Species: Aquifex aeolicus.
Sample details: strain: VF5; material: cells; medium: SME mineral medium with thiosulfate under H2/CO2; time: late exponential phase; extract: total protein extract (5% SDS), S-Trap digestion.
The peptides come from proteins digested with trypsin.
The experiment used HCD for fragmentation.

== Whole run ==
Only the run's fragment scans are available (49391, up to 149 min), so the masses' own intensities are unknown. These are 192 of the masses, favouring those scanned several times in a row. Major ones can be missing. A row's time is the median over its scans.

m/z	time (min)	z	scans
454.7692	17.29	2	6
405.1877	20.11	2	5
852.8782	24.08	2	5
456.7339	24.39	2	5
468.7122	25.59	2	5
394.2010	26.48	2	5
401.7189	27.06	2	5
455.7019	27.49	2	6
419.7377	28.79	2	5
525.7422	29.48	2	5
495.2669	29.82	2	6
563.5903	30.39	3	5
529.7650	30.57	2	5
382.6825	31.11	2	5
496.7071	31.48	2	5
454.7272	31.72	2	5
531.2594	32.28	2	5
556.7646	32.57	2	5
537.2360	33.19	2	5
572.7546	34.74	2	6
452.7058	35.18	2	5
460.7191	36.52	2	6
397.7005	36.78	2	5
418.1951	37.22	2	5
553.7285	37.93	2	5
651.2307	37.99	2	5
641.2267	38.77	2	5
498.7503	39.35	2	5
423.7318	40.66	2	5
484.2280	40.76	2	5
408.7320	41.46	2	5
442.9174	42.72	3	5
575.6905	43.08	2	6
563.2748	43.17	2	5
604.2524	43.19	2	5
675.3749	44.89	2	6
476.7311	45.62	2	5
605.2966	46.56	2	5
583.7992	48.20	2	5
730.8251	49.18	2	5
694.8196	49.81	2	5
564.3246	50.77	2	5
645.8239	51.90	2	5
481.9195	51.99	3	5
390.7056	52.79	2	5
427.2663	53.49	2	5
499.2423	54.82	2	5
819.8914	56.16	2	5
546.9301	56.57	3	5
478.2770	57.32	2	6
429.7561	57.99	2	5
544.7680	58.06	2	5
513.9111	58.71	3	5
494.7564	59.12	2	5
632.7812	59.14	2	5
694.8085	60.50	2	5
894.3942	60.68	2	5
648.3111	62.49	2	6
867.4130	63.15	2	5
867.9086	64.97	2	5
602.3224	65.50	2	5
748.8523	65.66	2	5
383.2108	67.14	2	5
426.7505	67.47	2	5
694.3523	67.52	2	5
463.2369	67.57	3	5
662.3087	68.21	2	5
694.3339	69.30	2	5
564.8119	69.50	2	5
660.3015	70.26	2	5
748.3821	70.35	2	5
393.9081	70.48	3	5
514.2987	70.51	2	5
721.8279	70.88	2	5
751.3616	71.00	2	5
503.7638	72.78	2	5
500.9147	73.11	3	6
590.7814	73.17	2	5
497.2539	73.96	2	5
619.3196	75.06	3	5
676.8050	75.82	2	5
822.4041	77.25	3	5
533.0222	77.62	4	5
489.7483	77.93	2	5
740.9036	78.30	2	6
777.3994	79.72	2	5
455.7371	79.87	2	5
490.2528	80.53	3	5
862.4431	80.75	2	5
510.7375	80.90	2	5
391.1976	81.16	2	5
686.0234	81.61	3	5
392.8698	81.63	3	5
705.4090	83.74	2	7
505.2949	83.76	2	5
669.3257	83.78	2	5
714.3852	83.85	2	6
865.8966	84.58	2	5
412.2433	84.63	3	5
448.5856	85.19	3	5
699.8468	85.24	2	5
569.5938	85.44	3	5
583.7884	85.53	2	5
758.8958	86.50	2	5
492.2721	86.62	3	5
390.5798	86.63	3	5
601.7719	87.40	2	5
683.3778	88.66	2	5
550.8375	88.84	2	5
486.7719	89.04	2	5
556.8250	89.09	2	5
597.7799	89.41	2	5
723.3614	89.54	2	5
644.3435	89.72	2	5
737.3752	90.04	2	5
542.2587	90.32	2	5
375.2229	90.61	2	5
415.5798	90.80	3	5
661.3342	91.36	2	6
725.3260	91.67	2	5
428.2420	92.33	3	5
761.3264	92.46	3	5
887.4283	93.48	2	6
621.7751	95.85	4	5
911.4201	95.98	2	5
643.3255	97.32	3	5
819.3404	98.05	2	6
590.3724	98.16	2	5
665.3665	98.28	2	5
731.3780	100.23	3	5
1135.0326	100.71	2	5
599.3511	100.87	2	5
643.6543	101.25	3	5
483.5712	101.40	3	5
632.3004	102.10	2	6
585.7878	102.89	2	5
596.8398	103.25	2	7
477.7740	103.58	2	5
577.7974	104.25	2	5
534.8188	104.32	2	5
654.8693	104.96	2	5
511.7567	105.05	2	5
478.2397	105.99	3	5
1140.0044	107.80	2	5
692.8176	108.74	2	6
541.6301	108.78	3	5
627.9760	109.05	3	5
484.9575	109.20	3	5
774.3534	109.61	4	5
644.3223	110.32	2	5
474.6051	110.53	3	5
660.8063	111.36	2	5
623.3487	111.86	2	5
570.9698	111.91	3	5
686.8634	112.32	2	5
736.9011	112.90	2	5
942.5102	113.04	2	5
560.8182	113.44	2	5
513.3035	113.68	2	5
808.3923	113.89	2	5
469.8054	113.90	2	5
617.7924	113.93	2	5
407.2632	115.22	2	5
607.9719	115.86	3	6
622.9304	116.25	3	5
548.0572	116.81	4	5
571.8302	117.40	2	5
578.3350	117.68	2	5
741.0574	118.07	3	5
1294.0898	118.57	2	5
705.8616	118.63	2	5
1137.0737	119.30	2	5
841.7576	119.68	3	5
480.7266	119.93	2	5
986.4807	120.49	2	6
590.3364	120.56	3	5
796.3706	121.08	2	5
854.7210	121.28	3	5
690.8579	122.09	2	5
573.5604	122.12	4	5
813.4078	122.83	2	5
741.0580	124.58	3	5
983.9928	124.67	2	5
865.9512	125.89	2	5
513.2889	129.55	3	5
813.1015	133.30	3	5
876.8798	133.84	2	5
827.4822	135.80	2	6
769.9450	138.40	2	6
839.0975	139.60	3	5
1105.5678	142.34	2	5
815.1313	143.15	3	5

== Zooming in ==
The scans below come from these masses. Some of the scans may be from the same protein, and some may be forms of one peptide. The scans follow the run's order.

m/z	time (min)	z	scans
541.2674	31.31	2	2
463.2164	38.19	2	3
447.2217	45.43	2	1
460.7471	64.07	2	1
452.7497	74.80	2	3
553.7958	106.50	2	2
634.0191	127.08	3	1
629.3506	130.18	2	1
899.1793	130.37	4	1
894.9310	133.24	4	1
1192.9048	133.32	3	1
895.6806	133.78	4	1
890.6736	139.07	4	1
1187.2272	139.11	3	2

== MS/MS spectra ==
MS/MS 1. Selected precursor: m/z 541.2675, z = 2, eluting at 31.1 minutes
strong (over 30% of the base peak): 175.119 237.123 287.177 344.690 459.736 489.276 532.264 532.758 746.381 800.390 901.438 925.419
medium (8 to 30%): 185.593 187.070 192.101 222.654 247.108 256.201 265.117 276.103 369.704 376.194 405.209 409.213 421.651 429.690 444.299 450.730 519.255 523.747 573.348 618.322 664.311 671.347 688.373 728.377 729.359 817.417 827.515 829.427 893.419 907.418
Rank 1: YTEDEIRR
Confidence in the match: confident
Next best: nothing close
Protein: 3-isopropylmalate dehydrogenase (leuB, O66607)
Ion assignments:
m/z 175.119: y1
m/z 444.299: y3
m/z 573.348: y4
m/z 287.177: y4 2+
m/z 688.373: y5
m/z 344.690: y5 2+
m/z 817.417: y6
m/z 409.213: y6 2+
m/z 459.736: y7 2+
m/z 265.117: b2
m/z 907.418: b7
m/z 671.347: y5-NH3
m/z 800.390: y6-NH3
m/z 901.438: y7-NH3
m/z 450.730: y7-H2O 2+
m/z 247.108: b2-H2O
m/z 237.123: a2
m/z 532.264: prec-H2O 2+
m/z 532.758: prec-NH3 2+

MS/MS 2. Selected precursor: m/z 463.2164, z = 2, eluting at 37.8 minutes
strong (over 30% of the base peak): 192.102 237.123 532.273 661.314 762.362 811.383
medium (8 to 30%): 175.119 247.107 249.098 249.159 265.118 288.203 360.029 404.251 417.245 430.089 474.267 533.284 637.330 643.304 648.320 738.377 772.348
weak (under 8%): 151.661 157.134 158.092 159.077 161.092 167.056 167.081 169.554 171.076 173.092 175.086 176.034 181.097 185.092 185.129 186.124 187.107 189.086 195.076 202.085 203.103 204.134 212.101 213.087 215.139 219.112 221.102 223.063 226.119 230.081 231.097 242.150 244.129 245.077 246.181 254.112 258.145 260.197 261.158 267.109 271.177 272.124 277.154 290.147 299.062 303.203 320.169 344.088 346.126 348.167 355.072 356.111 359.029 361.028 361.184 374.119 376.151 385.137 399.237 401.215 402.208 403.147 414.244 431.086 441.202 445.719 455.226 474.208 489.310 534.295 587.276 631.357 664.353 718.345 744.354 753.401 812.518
Against scan 1, this peptide measures about 156.10 Da lighter. Shared peaks include scan 1's b2 and y1. Moved by the same mass: scan 1's y3 to 288.203 (y2 here), y4 to 417.245 (y3 here), y5 to 532.273 (y4 here), y6 to 661.314 (y5 here).
Rank 1: YTEDEIR
Confidence in the match: confident
Next best: nothing close
Protein: 3-isopropylmalate dehydrogenase (leuB, O66607)
Ion assignments:
m/z 175.119: y1
m/z 288.203: y2
m/z 417.245: y3
m/z 532.273: y4
m/z 661.314: y5
m/z 762.362: y6
m/z 265.118: b2
m/z 158.092: y1-NH3
m/z 271.177: y2-NH3
m/z 399.237: y3-H2O
m/z 643.304: y5-H2O
m/z 744.354: y6-H2O
m/z 247.107: b2-H2O
m/z 376.151: b3-H2O
m/z 237.123: a2
m/z 203.103: internal TE-CO
m/z 213.087: internal TE-H2O
m/z 231.097: internal TE
m/z 245.077: internal ED
m/z 346.126: internal TED
m/z 356.111: internal EDE-H2O
m/z 374.119: internal EDE
Likely co-fragmented peptide: IYDETGVK, 2+, precursor 462.74. Ions: y2 246.181, b2 277.154, y3 303.203, y4 404.251, y6 648.320, y7 811.383

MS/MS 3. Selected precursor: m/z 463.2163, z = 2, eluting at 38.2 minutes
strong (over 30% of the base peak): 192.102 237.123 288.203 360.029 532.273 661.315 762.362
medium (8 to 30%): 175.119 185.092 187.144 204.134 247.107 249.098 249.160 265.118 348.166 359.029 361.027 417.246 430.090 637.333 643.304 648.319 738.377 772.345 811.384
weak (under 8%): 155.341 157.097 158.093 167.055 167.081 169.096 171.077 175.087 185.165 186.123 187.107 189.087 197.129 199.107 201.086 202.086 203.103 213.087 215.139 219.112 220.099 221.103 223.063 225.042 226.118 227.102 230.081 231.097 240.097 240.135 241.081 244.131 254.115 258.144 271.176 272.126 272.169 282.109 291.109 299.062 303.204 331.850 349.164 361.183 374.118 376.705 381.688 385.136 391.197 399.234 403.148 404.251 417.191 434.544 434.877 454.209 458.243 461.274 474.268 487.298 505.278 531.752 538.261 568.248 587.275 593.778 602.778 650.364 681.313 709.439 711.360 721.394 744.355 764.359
The same precursor as scan 2 and at about the same time. The peaks in common include that scan's b2, y1, y2, y3, y4, y5 and y6.
Rank 1: YTEDEIR
Confidence in the match: confident
Next best: nothing close
Protein: 3-isopropylmalate dehydrogenase (leuB, O66607)
Ion assignments:
m/z 175.119: y1
m/z 288.203: y2
m/z 417.246: y3
m/z 532.273: y4
m/z 661.315: y5
m/z 762.362: y6
m/z 381.688: y6 2+
m/z 265.118: b2
m/z 158.093: y1-NH3
m/z 271.176: y2-NH3
m/z 399.234: y3-H2O
m/z 643.304: y5-H2O
m/z 744.355: y6-H2O
m/z 247.107: b2-H2O
m/z 237.123: a2
m/z 454.209: prec-H2O 2+
m/z 203.103: internal TE-CO
m/z 213.087: internal TE-H2O
m/z 231.097: internal TE
m/z 374.118: internal EDE

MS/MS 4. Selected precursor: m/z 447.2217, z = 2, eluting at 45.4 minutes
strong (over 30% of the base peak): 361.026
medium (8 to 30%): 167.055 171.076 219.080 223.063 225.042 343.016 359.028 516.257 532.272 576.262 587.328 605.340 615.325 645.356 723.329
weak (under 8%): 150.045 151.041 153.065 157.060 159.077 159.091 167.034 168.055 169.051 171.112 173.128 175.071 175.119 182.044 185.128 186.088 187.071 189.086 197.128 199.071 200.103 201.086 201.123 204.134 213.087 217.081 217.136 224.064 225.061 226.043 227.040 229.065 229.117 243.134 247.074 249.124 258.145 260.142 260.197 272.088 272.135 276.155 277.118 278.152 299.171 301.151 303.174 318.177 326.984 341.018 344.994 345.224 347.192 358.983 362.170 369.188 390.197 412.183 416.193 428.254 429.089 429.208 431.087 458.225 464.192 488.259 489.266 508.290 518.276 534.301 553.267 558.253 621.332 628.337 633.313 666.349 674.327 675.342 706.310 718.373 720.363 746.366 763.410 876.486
Rank 1: GIFEENGK
Confidence in the match: fairly confident
Next best: nothing close
Protein: 3-isopropylmalate dehydrogenase (leuB, O66607)
Ion assignments:
m/z 204.134: y2
m/z 723.329: y6
m/z 362.170: y6 2+
m/z 171.112: b2
m/z 318.177: b3
m/z 576.262: b5
m/z 301.151: y3-NH3
m/z 706.310: y6-NH3
m/z 429.208: b4-H2O
m/z 558.253: b5-H2O

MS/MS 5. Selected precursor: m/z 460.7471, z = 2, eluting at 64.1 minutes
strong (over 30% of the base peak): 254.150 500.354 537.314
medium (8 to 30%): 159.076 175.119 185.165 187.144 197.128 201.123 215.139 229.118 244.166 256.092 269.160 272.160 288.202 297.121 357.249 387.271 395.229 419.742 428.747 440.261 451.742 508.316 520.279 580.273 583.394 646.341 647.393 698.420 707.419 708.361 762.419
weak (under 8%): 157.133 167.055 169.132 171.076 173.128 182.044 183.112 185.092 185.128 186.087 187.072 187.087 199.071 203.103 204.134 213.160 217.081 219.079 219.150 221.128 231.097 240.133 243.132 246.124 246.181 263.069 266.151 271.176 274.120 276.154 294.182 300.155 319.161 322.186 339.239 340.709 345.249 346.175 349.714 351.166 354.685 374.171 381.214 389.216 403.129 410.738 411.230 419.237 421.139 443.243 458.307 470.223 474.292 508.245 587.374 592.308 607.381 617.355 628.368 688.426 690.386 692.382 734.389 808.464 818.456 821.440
Rank 1: GTDM(+15.99)IVIR
Confidence in the match: confident
Next best: nothing close
Protein: 3-isopropylmalate dehydrogenase (leuB, O66607)
Ion assignments:
m/z 175.119: y1
m/z 288.202: y2
m/z 387.271: y3
m/z 500.354: y4
m/z 647.393: y5
m/z 762.419: y6
m/z 159.076: b2
m/z 421.139: b4
m/z 271.176: y2-NH3
m/z 583.394: y5-CH4SO
m/z 698.420: y6-CH4SO
m/z 256.092: b3-H2O
m/z 403.129: b4-H2O
m/z 470.223: b5-CH4SO
m/z 428.747: prec-CH4SO 2+
m/z 451.742: prec-H2O 2+

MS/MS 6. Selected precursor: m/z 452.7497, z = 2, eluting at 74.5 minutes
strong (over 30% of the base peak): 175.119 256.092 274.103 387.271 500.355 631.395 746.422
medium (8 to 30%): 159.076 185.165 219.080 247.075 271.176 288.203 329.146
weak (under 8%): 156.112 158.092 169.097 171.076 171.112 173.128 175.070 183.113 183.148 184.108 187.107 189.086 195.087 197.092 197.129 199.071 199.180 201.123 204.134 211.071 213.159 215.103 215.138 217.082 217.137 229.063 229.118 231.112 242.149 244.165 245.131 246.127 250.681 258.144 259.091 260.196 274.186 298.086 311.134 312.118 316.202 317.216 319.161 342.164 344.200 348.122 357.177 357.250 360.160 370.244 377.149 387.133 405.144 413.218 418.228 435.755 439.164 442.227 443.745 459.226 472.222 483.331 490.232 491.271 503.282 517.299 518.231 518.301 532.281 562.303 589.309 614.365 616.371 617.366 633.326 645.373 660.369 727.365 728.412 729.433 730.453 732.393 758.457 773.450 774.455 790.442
Against scan 5, the neutral mass is about 15.99 Da lighter. The peaks in common include scan 5's b2, y1, y2, y3 and y4. Moved by the same mass: that scan's b4 to 405.144, y5 to 631.395, y6 to 746.422.
Rank 1: GTDMIVIR
Confidence in the match: confident
Next best: nothing close
Protein: 3-isopropylmalate dehydrogenase (leuB, O66607)
Ion assignments:
m/z 175.119: y1
m/z 288.203: y2
m/z 387.271: y3
m/z 500.355: y4
m/z 250.681: y4 2+
m/z 631.395: y5
m/z 316.202: y5 2+
m/z 746.422: y6
m/z 159.076: b2
m/z 274.103: b3
m/z 405.144: b4
m/z 518.231: b5
m/z 158.092: y1-NH3
m/z 271.176: y2-NH3
m/z 370.244: y3-NH3
m/z 483.331: y4-NH3
m/z 614.365: y5-NH3
m/z 728.412: y6-H2O
m/z 256.092: b3-H2O
m/z 387.133: b4-H2O
m/z 377.149: a4
m/z 490.232: a5
m/z 443.745: prec-H2O 2+
m/z 185.165: internal IV-CO
m/z 189.086: internal TD-CO
m/z 199.071: internal TD-H2O
m/z 213.159: internal IV
m/z 217.082: internal TD
m/z 217.137: internal MI-CO
m/z 219.080: internal DM-CO
m/z 245.131: internal MI
m/z 247.075: internal DM
m/z 344.200: internal MIV
m/z 348.122: internal TDM
m/z 360.160: internal DMI
m/z 459.226: internal DMIV

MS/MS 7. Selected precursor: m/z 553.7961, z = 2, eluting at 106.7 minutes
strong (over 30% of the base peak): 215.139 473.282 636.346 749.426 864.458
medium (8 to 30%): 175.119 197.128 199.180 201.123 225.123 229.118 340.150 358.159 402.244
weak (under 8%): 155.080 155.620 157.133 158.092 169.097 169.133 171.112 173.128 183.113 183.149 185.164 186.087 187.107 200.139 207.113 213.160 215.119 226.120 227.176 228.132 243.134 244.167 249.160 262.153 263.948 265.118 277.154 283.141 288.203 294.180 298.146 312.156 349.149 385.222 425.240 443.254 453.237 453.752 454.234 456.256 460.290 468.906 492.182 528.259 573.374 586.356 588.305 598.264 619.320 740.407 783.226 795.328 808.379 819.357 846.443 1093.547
Rank 1: ELDLYANLR
Confidence in the match: confident
Next best: nothing close
Protein: 3-isopropylmalate dehydrogenase (leuB, O66607)
Ion assignments:
m/z 175.119: y1
m/z 288.203: y2
m/z 402.244: y3
m/z 473.282: y4
m/z 636.346: y5
m/z 749.426: y6
m/z 864.458: y7
m/z 243.134: b2
m/z 358.159: b3
m/z 158.092: y1-NH3
m/z 385.222: y3-NH3
m/z 456.256: y4-NH3
m/z 619.320: y5-NH3
m/z 846.443: y7-H2O
m/z 225.123: b2-H2O
m/z 340.150: b3-H2O
m/z 453.237: b4-H2O
m/z 215.139: a2
m/z 186.087: internal AN
m/z 200.139: internal NL-CO
m/z 201.123: internal LD-CO
m/z 228.132: internal NL
m/z 229.118: internal LD
m/z 249.160: internal LY-CO
m/z 277.154: internal LY
m/z 349.149: internal YAN

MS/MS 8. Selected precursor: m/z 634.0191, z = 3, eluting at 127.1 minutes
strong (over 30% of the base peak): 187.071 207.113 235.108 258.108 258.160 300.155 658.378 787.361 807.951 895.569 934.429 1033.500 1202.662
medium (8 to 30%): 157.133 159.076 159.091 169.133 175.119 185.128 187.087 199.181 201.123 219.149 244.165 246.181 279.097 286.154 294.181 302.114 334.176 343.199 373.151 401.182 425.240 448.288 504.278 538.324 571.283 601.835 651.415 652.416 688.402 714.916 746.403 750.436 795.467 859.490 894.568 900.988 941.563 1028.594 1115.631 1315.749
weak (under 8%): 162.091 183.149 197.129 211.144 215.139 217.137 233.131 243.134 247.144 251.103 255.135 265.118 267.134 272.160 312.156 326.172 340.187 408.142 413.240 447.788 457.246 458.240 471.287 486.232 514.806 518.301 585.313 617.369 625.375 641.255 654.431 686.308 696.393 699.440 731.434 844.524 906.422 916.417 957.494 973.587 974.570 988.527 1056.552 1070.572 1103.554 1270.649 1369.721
Rank 1: VWDALISSSPLKEEVVK
Confidence in the match: confident
Next best: nothing close
Protein: 3-isopropylmalate dehydrogenase (leuB, O66607)
Ion assignments:
m/z 246.181: y2
m/z 731.434: y6
m/z 844.524: y7
m/z 941.563: y8
m/z 471.287: y8 2+
m/z 1028.594: y9
m/z 514.806: y9 2+
m/z 1115.631: y10
m/z 1202.662: y11
m/z 601.835: y11 2+
m/z 1315.749: y12
m/z 658.378: y12 2+
m/z 714.916: y13 2+
m/z 750.436: y14 2+
m/z 807.951: y15 2+
m/z 900.988: y16 2+
m/z 286.154: b2
m/z 401.182: b3
m/z 258.160: a2
m/z 300.155: internal DAL
m/z 373.151: internal WDA
m/z 413.240: internal DALI
m/z 486.232: internal WDAL
m/z 696.393: internal PLKEEV
m/z 159.091: imm W

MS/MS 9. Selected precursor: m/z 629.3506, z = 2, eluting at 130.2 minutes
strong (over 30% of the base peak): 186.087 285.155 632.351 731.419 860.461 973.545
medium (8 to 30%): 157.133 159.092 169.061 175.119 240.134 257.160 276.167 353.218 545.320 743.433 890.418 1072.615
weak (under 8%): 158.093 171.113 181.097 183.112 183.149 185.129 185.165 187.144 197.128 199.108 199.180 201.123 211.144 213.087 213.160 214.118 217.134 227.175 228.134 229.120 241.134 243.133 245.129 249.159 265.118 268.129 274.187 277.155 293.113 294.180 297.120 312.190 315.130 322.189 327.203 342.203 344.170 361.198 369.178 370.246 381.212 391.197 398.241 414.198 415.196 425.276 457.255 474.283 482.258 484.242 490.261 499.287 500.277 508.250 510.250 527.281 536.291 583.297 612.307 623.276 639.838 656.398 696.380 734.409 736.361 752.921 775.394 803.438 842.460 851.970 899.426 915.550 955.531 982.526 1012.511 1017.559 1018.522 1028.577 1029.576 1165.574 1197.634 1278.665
Rank 1: ANVLEVSALWR
Confidence in the match: confident
Next best: nothing close
Protein: 3-isopropylmalate dehydrogenase (leuB, O66607)
Ion assignments:
m/z 175.119: y1
m/z 361.198: y2
m/z 474.283: y3
m/z 545.320: y4
m/z 632.351: y5
m/z 731.419: y6
m/z 860.461: y7
m/z 973.545: y8
m/z 1072.615: y9
m/z 186.087: b2
m/z 285.155: b3
m/z 398.241: b4
m/z 527.281: b5
m/z 344.170: y2-NH3
m/z 457.255: y3-NH3
m/z 842.460: y7-H2O
m/z 955.531: y8-H2O
m/z 169.061: b2-NH3
m/z 268.129: b3-NH3
m/z 381.212: b4-NH3
m/z 510.250: b5-NH3
m/z 158.093: a2
m/z 257.160: a3
m/z 370.246: a4
m/z 499.287: a5
m/z 157.133: internal AL-CO
m/z 185.129: internal AL
m/z 185.165: internal VL-CO
m/z 201.123: internal EV-CO
m/z 213.160: internal VL
m/z 214.118: internal NV
m/z 229.120: internal EV
m/z 243.133: internal LE
m/z 327.203: internal NVL
m/z 342.203: internal VLE
m/z 159.092: imm W

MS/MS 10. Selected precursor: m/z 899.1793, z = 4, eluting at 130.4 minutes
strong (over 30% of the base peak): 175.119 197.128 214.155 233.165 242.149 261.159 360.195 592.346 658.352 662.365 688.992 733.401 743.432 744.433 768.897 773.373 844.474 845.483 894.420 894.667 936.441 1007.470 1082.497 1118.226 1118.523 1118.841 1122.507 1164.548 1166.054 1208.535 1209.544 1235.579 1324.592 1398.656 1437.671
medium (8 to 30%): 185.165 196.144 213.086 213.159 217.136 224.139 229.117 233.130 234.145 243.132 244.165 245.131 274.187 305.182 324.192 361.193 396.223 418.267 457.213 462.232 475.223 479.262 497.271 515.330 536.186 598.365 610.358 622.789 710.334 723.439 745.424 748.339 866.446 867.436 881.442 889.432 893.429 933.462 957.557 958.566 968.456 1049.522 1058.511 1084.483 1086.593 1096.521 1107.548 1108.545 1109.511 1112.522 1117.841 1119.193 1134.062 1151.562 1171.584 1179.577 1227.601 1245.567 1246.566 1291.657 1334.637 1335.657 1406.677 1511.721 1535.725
Rank 1: QIVEEEKENYPDVELEHLYIDNC(+57.02)AM(+15.99)QLVR isolated at M+1
Confidence in the match: confident
Next best: nothing close
Protein: 3-isopropylmalate dehydrogenase (leuB, O66607)
Ion assignments:
m/z 175.119: y1
m/z 274.187: y2
m/z 515.330: y4
m/z 662.365: y5
m/z 733.401: y6
m/z 893.429: y7
m/z 1007.470: y8
m/z 1122.507: y9
m/z 1235.579: y10
m/z 1398.656: y11
m/z 1511.721: y12
m/z 889.432: y14 2+
m/z 1166.054: y19 2+
m/z 1117.841: y27 3+
m/z 242.149: b2
m/z 1179.577: b19 2+
m/z 598.365: y5-CH4SO
m/z 1171.584: y10-CH4SO
m/z 1108.545: y18-H2O 2+
m/z 1134.062: y19-CH4SO 2+
m/z 224.139: b2-H2O
m/z 324.192: b3-NH3
m/z 710.334: b6-H2O
m/z 968.456: b8-NH3
m/z 1082.497: b9-NH3
m/z 1245.567: b10-NH3
m/z 622.789: b10-H2O 2+
m/z 1227.601: b20-NH3 2+
m/z 214.155: a2
m/z 894.420: prec-H2O 4+
m/z 894.667: prec-NH3 4+
m/z 1246.566: b10-NH3 isotope

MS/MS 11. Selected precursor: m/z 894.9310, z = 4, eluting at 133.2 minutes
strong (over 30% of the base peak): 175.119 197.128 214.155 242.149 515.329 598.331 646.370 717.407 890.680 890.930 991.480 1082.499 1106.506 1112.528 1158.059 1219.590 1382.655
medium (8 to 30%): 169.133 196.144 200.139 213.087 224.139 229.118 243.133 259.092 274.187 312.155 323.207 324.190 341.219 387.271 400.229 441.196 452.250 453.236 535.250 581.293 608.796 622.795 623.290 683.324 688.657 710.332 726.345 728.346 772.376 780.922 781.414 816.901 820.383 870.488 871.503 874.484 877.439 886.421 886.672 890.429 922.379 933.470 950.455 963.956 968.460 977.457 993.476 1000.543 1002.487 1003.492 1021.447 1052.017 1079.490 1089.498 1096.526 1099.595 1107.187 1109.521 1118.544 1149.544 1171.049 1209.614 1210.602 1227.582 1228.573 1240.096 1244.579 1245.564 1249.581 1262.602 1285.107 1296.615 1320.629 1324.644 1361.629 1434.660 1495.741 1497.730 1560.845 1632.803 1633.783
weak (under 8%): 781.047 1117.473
Rank 1: QIVEEEKENYPDVELEHLYIDNC(+57.02)AMQLVR
Confidence in the match: confident
Next best: nothing close
Protein: 3-isopropylmalate dehydrogenase (leuB, O66607)
Ion assignments:
m/z 175.119: y1
m/z 274.187: y2
m/z 387.271: y3
m/z 515.329: y4
m/z 646.370: y5
m/z 717.407: y6
m/z 877.439: y7
m/z 991.480: y8
m/z 1106.506: y9
m/z 1219.590: y10
m/z 1382.655: y11
m/z 1495.741: y12
m/z 1632.803: y13
m/z 816.901: y13 2+
m/z 1002.487: y16 2+
m/z 1052.017: y17 2+
m/z 1158.059: y19 2+
m/z 772.376: y19 3+
m/z 1296.615: y21 2+
m/z 950.455: y23 3+
m/z 993.476: y24 3+
m/z 1079.490: y26 3+
m/z 1112.528: y27 3+
m/z 242.149: b2
m/z 341.219: b3
m/z 728.346: b6
m/z 683.324: y11-NH3 2+
m/z 1149.544: y19-NH3 2+
m/z 224.139: b2-H2O
m/z 323.207: b3-H2O
m/z 324.190: b3-NH3
m/z 452.250: b4-H2O
m/z 453.236: b4-NH3
m/z 581.293: b5-H2O
m/z 710.332: b6-H2O
m/z 968.460: b8-NH3
m/z 1082.499: b9-NH3
m/z 1244.579: b10-H2O
m/z 1245.564: b10-NH3
m/z 622.795: b10-H2O 2+
m/z 623.290: b10-NH3 2+
m/z 963.956: b16-H2O 2+
m/z 1171.049: b19-NH3 2+
m/z 1227.582: b20-NH3 2+
m/z 1285.107: b21-NH3 2+
m/z 214.155: a2
m/z 890.429: prec-H2O 4+
m/z 890.680: prec-NH3 4+
m/z 213.087: internal PD
m/z 229.118: internal VE
m/z 243.133: internal EL
m/z 259.092: internal EE
m/z 312.155: internal PDV
m/z 441.196: internal PDVE
m/z 535.250: internal KENY
m/z 890.930: prec-NH3 4+ isotope

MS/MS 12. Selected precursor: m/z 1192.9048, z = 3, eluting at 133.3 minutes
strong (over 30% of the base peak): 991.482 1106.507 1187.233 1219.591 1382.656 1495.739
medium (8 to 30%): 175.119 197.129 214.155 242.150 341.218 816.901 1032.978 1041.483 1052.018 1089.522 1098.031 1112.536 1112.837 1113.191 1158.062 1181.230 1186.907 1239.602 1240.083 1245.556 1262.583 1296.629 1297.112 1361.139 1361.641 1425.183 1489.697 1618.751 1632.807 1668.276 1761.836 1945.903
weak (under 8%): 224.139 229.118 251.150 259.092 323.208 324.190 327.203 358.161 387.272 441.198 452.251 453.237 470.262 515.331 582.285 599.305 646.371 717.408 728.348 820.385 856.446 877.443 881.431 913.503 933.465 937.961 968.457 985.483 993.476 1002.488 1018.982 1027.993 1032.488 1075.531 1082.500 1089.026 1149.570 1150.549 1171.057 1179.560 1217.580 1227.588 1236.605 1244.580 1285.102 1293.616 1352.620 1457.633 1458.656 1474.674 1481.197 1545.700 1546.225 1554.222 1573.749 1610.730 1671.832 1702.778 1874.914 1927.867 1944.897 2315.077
Same neutral mass as scan 11, at another charge and at about the same time. Shared peaks include scan 11's y11, y12, y13, y13 2+, y16 2+, y17 2+, y19 2+ and y21 2+.
Rank 1: QIVEEEKENYPDVELEHLYIDNC(+57.02)AMQLVR
Confidence in the match: confident
Next best: nothing close
Protein: 3-isopropylmalate dehydrogenase (leuB, O66607)
Ion assignments:
m/z 175.119: y1
m/z 387.272: y3
m/z 515.331: y4
m/z 646.371: y5
m/z 717.408: y6
m/z 877.443: y7
m/z 991.482: y8
m/z 1106.507: y9
m/z 1219.591: y10
m/z 1382.656: y11
m/z 1495.739: y12
m/z 1632.807: y13
m/z 816.901: y13 2+
m/z 1761.836: y14
m/z 881.431: y14 2+
m/z 1874.914: y15
m/z 937.961: y15 2+
m/z 1002.488: y16 2+
m/z 1052.018: y17 2+
m/z 1158.062: y19 2+
m/z 1239.602: y20 2+
m/z 1296.629: y21 2+
m/z 1361.139: y22 2+
m/z 1425.183: y23 2+
m/z 1489.697: y24 2+
m/z 1554.222: y25 2+
m/z 1618.751: y26 2+
m/z 1668.276: y27 2+
m/z 242.150: b2
m/z 341.218: b3
m/z 470.262: b4
m/z 599.305: b5
m/z 728.348: b6
m/z 856.446: b7
m/z 985.483: b8
m/z 1262.583: b10
m/z 1474.674: b12
m/z 1573.749: b13
m/z 1702.778: b14
m/z 1944.897: b16
m/z 1041.483: b17 2+
m/z 1098.031: b18 2+
m/z 1179.560: b19 2+
m/z 1293.616: b21 2+
m/z 993.476: y16-H2O 2+
m/z 1352.620: y22-NH3 2+
m/z 1481.197: y24-NH3 2+
m/z 1545.700: y25-NH3 2+
m/z 224.139: b2-H2O
m/z 323.208: b3-H2O
m/z 324.190: b3-NH3
m/z 452.251: b4-H2O
m/z 453.237: b4-NH3
m/z 582.285: b5-NH3
m/z 968.457: b8-NH3
m/z 1082.500: b9-NH3
m/z 1244.580: b10-H2O
m/z 1245.556: b10-NH3
m/z 1457.633: b12-NH3
m/z 1927.867: b16-NH3
m/z 1032.488: b17-H2O 2+
m/z 1032.978: b17-NH3 2+
m/z 1089.026: b18-H2O 2+
m/z 1089.522: b18-NH3 2+
m/z 1171.057: b19-NH3 2+
m/z 1227.588: b20-NH3 2+
m/z 1285.102: b21-NH3 2+
m/z 214.155: a2
m/z 1186.907: prec-H2O 3+
m/z 1187.233: prec-NH3 3+
m/z 229.118: internal VE
m/z 251.150: internal HL
m/z 259.092: internal EE
m/z 358.161: internal VEE
m/z 441.198: internal PDVE
m/z 1361.641: y22 2+ isotope
m/z 1945.903: b16 isotope

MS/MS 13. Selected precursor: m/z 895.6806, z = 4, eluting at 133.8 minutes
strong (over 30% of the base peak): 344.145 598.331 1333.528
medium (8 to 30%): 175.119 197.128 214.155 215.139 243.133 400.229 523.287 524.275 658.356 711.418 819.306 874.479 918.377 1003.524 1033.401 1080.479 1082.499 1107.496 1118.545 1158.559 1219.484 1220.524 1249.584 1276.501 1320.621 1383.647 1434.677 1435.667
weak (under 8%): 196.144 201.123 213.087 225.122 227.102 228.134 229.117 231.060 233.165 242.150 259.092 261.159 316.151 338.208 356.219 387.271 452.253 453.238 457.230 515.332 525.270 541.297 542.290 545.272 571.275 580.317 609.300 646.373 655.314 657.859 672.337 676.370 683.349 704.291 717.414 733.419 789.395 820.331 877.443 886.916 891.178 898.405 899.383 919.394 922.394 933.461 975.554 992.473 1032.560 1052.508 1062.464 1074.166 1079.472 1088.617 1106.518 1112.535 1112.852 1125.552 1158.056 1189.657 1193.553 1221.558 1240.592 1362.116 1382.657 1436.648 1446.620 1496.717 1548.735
Rank 1: QIVEEEKENYPDVELEHLYIDN(+0.98)C(+57.02)AMQLVR isolated at M+2
Confidence in the match: fairly confident
Next best: nothing close
Protein: 3-isopropylmalate dehydrogenase (leuB, O66607)
Ion assignments:
m/z 175.119: y1
m/z 387.271: y3
m/z 515.332: y4
m/z 646.373: y5
m/z 717.414: y6
m/z 877.443: y7
m/z 992.473: y8
m/z 1107.496: y9
m/z 1383.647: y11
m/z 1496.717: y12
m/z 545.272: y13 3+
m/z 1052.508: y17 2+
m/z 1158.559: y19 2+
m/z 1112.852: y27 3+
m/z 242.150: b2
m/z 225.122: b2-NH3
m/z 452.253: b4-H2O
m/z 453.238: b4-NH3
m/z 1082.499: b9-NH3
m/z 214.155: a2

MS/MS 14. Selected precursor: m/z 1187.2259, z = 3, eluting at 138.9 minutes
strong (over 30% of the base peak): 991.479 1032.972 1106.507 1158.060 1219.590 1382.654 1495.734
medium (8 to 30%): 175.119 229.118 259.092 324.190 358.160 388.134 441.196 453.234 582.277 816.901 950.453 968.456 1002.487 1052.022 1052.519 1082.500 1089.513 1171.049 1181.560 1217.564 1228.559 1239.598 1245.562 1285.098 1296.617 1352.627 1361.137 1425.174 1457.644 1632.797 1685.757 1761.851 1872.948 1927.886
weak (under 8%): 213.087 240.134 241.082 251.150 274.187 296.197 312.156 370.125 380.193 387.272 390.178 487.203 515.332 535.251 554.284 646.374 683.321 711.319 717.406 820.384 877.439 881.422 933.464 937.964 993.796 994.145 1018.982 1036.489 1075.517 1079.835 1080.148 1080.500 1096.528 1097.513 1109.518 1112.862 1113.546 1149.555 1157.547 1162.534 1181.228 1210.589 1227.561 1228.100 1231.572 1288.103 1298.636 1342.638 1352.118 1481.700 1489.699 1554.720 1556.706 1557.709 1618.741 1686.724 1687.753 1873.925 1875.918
Against scan 12, the neutral mass is about 17.04 Da lighter. The peaks in common include scan 12's y17 2+, y19 2+, y20 2+, y21 2+, y22 2+, y23 2+, y24 2+ and y26 2+. Shifted by that mass: scan 12's b3 to 324.190, b4 to 453.234, b5 to 582.277, b6 to 711.319, b8 to 968.456.
Rank 1: (-17.03)-QIVEEEKENYPDVELEHLYIDNC(+57.02)AMQLVR
Confidence in the match: confident
Next best: nothing close
Protein: 3-isopropylmalate dehydrogenase (leuB, O66607)
Ion assignments:
m/z 175.119: y1
m/z 274.187: y2
m/z 387.272: y3
m/z 515.332: y4
m/z 646.374: y5
m/z 717.406: y6
m/z 877.439: y7
m/z 991.479: y8
m/z 1106.507: y9
m/z 1219.590: y10
m/z 1382.654: y11
m/z 1495.734: y12
m/z 1632.797: y13
m/z 816.901: y13 2+
m/z 1761.851: y14
m/z 881.422: y14 2+
m/z 937.964: y15 2+
m/z 1002.487: y16 2+
m/z 1052.022: y17 2+
m/z 1158.060: y19 2+
m/z 1239.598: y20 2+
m/z 1296.617: y21 2+
m/z 1361.137: y22 2+
m/z 1425.174: y23 2+
m/z 1489.699: y24 2+
m/z 1618.741: y26 2+
m/z 324.190: b3
m/z 453.234: b4
m/z 582.277: b5
m/z 711.319: b6
m/z 968.456: b8
m/z 1082.500: b9
m/z 1245.562: b10
m/z 1457.644: b12
m/z 1556.706: b13
m/z 1685.757: b14
m/z 1927.886: b16
m/z 1032.972: b17 2+
m/z 1089.513: b18 2+
m/z 1171.049: b19 2+
m/z 1285.098: b21 2+
m/z 683.321: y11-NH3 2+
m/z 1149.555: y19-NH3 2+
m/z 1288.103: y21-NH3 2+
m/z 1352.118: y22-H2O 2+
m/z 1352.627: y22-NH3 2+
m/z 950.453: b8-H2O
m/z 1227.561: b10-H2O
m/z 1080.500: b18-H2O 2+
m/z 1162.534: b19-NH3 2+
m/z 296.197: a3
m/z 554.284: a5
m/z 1217.564: a10
m/z 1181.228: prec-H2O 3+
m/z 1181.560: prec-NH3 3+
m/z 213.087: internal PD
m/z 229.118: internal VE
m/z 241.082: internal EE-H2O
m/z 251.150: internal HL
m/z 259.092: internal EE
m/z 312.156: internal PDV
m/z 358.160: internal VEE
m/z 370.125: internal EEE-H2O
m/z 380.193: internal LEH
m/z 388.134: internal EEE
m/z 441.196: internal PDVE
m/z 487.203: internal VEEE
m/z 535.251: internal KENY
m/z 1052.519: y17 2+ isotope
m/z 1228.559: b10-H2O isotope
m/z 1557.709: b13 isotope

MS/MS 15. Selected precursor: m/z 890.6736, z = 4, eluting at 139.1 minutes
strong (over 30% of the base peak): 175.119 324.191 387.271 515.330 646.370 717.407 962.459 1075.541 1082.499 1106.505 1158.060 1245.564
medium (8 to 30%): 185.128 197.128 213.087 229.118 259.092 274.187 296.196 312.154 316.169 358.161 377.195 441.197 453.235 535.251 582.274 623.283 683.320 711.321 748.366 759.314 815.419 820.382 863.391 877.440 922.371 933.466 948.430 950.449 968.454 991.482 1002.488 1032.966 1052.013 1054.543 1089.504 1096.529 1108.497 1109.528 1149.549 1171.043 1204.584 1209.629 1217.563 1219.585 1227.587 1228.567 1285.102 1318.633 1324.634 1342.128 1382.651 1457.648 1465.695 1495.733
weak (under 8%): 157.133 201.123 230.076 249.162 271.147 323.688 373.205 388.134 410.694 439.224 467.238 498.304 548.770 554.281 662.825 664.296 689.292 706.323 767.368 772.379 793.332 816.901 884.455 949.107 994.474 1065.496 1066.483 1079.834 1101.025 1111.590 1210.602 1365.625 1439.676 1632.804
Same neutral mass as scan 14, in a different charge state and at about the same time. The peaks in common include scan 14's y10, y11, y12, y13, y13 2+, y16 2+, y17 2+ and y19 2+.
Rank 1: (-17.03)-QIVEEEKENYPDVELEHLYIDNC(+57.02)AMQLVR
Confidence in the match: confident
Next best: nothing close
Protein: 3-isopropylmalate dehydrogenase (leuB, O66607)
Ion assignments:
m/z 175.119: y1
m/z 274.187: y2
m/z 387.271: y3
m/z 515.330: y4
m/z 646.370: y5
m/z 323.688: y5 2+
m/z 717.407: y6
m/z 877.440: y7
m/z 439.224: y7 2+
m/z 991.482: y8
m/z 1106.505: y9
m/z 1219.585: y10
m/z 1382.651: y11
m/z 1495.733: y12
m/z 748.366: y12 2+
m/z 1632.804: y13
m/z 816.901: y13 2+
m/z 1002.488: y16 2+
m/z 1052.013: y17 2+
m/z 1109.528: y18 2+
m/z 1158.060: y19 2+
m/z 772.379: y19 3+
m/z 950.449: y23 3+
m/z 324.191: b3
m/z 453.235: b4
m/z 582.274: b5
m/z 711.321: b6
m/z 968.454: b8
m/z 1082.499: b9
m/z 1245.564: b10
m/z 623.283: b10 2+
m/z 1457.648: b12
m/z 1032.966: b17 2+
m/z 1089.504: b18 2+
m/z 1171.043: b19 2+
m/z 1227.587: b20 2+
m/z 1285.102: b21 2+
m/z 1342.128: b22 2+
m/z 948.430: b23 3+
m/z 498.304: y4-NH3
m/z 1365.625: y11-NH3
m/z 683.320: y11-NH3 2+
m/z 1101.025: y18-NH3 2+
m/z 1149.549: y19-NH3 2+
m/z 197.128: a2
m/z 296.196: a3
m/z 554.281: a5
m/z 1217.563: a10
m/z 201.123: internal VE-CO
m/z 213.087: internal PD
m/z 229.118: internal VE
m/z 230.076: internal DN
m/z 259.092: internal EE
m/z 312.154: internal PDV
m/z 358.161: internal VEE
m/z 388.134: internal EEE
m/z 441.197: internal PDVE
m/z 535.251: internal KENY
Likely co-fragmented peptide: ALMFNEIVDEEIAMR, 2+, precursor 890.93. Ions: b2 185.128, b3 316.169, y3 377.195, b6 706.323, y7 863.391, y8 962.459, y9 1075.541, y10 1204.584, y11 1318.633, y12 1465.695

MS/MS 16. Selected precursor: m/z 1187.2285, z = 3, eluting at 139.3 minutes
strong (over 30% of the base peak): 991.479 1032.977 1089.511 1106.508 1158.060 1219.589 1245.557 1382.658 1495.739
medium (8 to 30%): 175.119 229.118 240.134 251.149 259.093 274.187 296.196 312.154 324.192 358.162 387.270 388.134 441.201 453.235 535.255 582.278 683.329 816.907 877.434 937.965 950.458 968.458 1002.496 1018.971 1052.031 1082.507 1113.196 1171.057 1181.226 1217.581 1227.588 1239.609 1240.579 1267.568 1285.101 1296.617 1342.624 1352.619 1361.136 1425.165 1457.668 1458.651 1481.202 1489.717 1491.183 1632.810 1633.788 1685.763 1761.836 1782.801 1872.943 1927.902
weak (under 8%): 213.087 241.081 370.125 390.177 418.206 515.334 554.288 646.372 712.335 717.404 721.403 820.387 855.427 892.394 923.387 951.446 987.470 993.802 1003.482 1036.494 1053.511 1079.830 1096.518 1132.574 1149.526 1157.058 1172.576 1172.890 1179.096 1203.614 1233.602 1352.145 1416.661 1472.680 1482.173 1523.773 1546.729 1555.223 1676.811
Same neutral mass as scan 15, at another charge and at about the same time. Recurring here: scan 15's y10, y11, y12, y13, y13 2+, y16 2+, y17 2+ and y19 2+.
Rank 1: (-17.03)-QIVEEEKENYPDVELEHLYIDNC(+57.02)AMQLVR
Confidence in the match: confident
Next best: nothing close
Protein: 3-isopropylmalate dehydrogenase (leuB, O66607)
Ion assignments:
m/z 175.119: y1
m/z 274.187: y2
m/z 387.270: y3
m/z 515.334: y4
m/z 646.372: y5
m/z 717.404: y6
m/z 877.434: y7
m/z 991.479: y8
m/z 1106.508: y9
m/z 1219.589: y10
m/z 1382.658: y11
m/z 1495.739: y12
m/z 1632.810: y13
m/z 816.907: y13 2+
m/z 1761.836: y14
m/z 937.965: y15 2+
m/z 1002.496: y16 2+
m/z 1052.031: y17 2+
m/z 1158.060: y19 2+
m/z 1239.609: y20 2+
m/z 1296.617: y21 2+
m/z 1361.136: y22 2+
m/z 1425.165: y23 2+
m/z 1489.717: y24 2+
m/z 324.192: b3
m/z 453.235: b4
m/z 582.278: b5
m/z 968.458: b8
m/z 1082.507: b9
m/z 1245.557: b10
m/z 1342.624: b11
m/z 1457.668: b12
m/z 1685.763: b14
m/z 1927.902: b16
m/z 1032.977: b17 2+
m/z 1089.511: b18 2+
m/z 1171.057: b19 2+
m/z 1227.588: b20 2+
m/z 1285.101: b21 2+
m/z 683.329: y11-NH3 2+
m/z 1149.526: y19-NH3 2+
m/z 1352.145: y22-H2O 2+
m/z 1352.619: y22-NH3 2+
m/z 1416.661: y23-NH3 2+
m/z 1481.202: y24-NH3 2+
m/z 950.458: b8-H2O
m/z 951.446: b8-NH3
m/z 296.196: a3
m/z 1181.226: prec-H2O 3+
m/z 213.087: internal PD
m/z 229.118: internal VE
m/z 241.081: internal EE-H2O
m/z 251.149: internal HL
m/z 259.093: internal EE
m/z 312.154: internal PDV
m/z 358.162: internal VEE
m/z 370.125: internal EEE-H2O
m/z 388.134: internal EEE
m/z 441.201: internal PDVE
m/z 535.255: internal KENY

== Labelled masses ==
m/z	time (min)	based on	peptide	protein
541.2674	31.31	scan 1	YTEDEIRR	leuB
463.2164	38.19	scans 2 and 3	YTEDEIR	leuB
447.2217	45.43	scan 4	GIFEENGK	leuB
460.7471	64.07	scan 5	GTDM(+15.99)IVIR	leuB
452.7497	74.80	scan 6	GTDMIVIR	leuB
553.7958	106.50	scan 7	ELDLYANLR	leuB
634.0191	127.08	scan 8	VWDALISSSPLKEEVVK	leuB
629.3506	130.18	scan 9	ANVLEVSALWR	leuB
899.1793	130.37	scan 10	QIVEEEKENYPDVELEHLYIDNC(+57.02)AM(+15.99)QLVR isolated at M+1	leuB
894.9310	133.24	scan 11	QIVEEEKENYPDVELEHLYIDNC(+57.02)AMQLVR	leuB
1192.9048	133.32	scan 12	QIVEEEKENYPDVELEHLYIDNC(+57.02)AMQLVR	leuB
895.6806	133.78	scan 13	QIVEEEKENYPDVELEHLYIDN(+0.98)C(+57.02)AMQLVR isolated at M+2	leuB
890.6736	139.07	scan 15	(-17.03)-QIVEEEKENYPDVELEHLYIDNC(+57.02)AMQLVR	leuB
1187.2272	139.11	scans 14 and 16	(-17.03)-QIVEEEKENYPDVELEHLYIDNC(+57.02)AMQLVR	leuB

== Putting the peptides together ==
- Scans 1, 2, 3, 4, 5, 6, 7, 8, 9, 10, 11, 12, 13, 14, 15 and 16: 8 peptides of 3-isopropylmalate dehydrogenase (leuB, O66607). These scans cover residues 99-107, 111-135, 148-155, 164-171 and 193-232 of its 364 residues.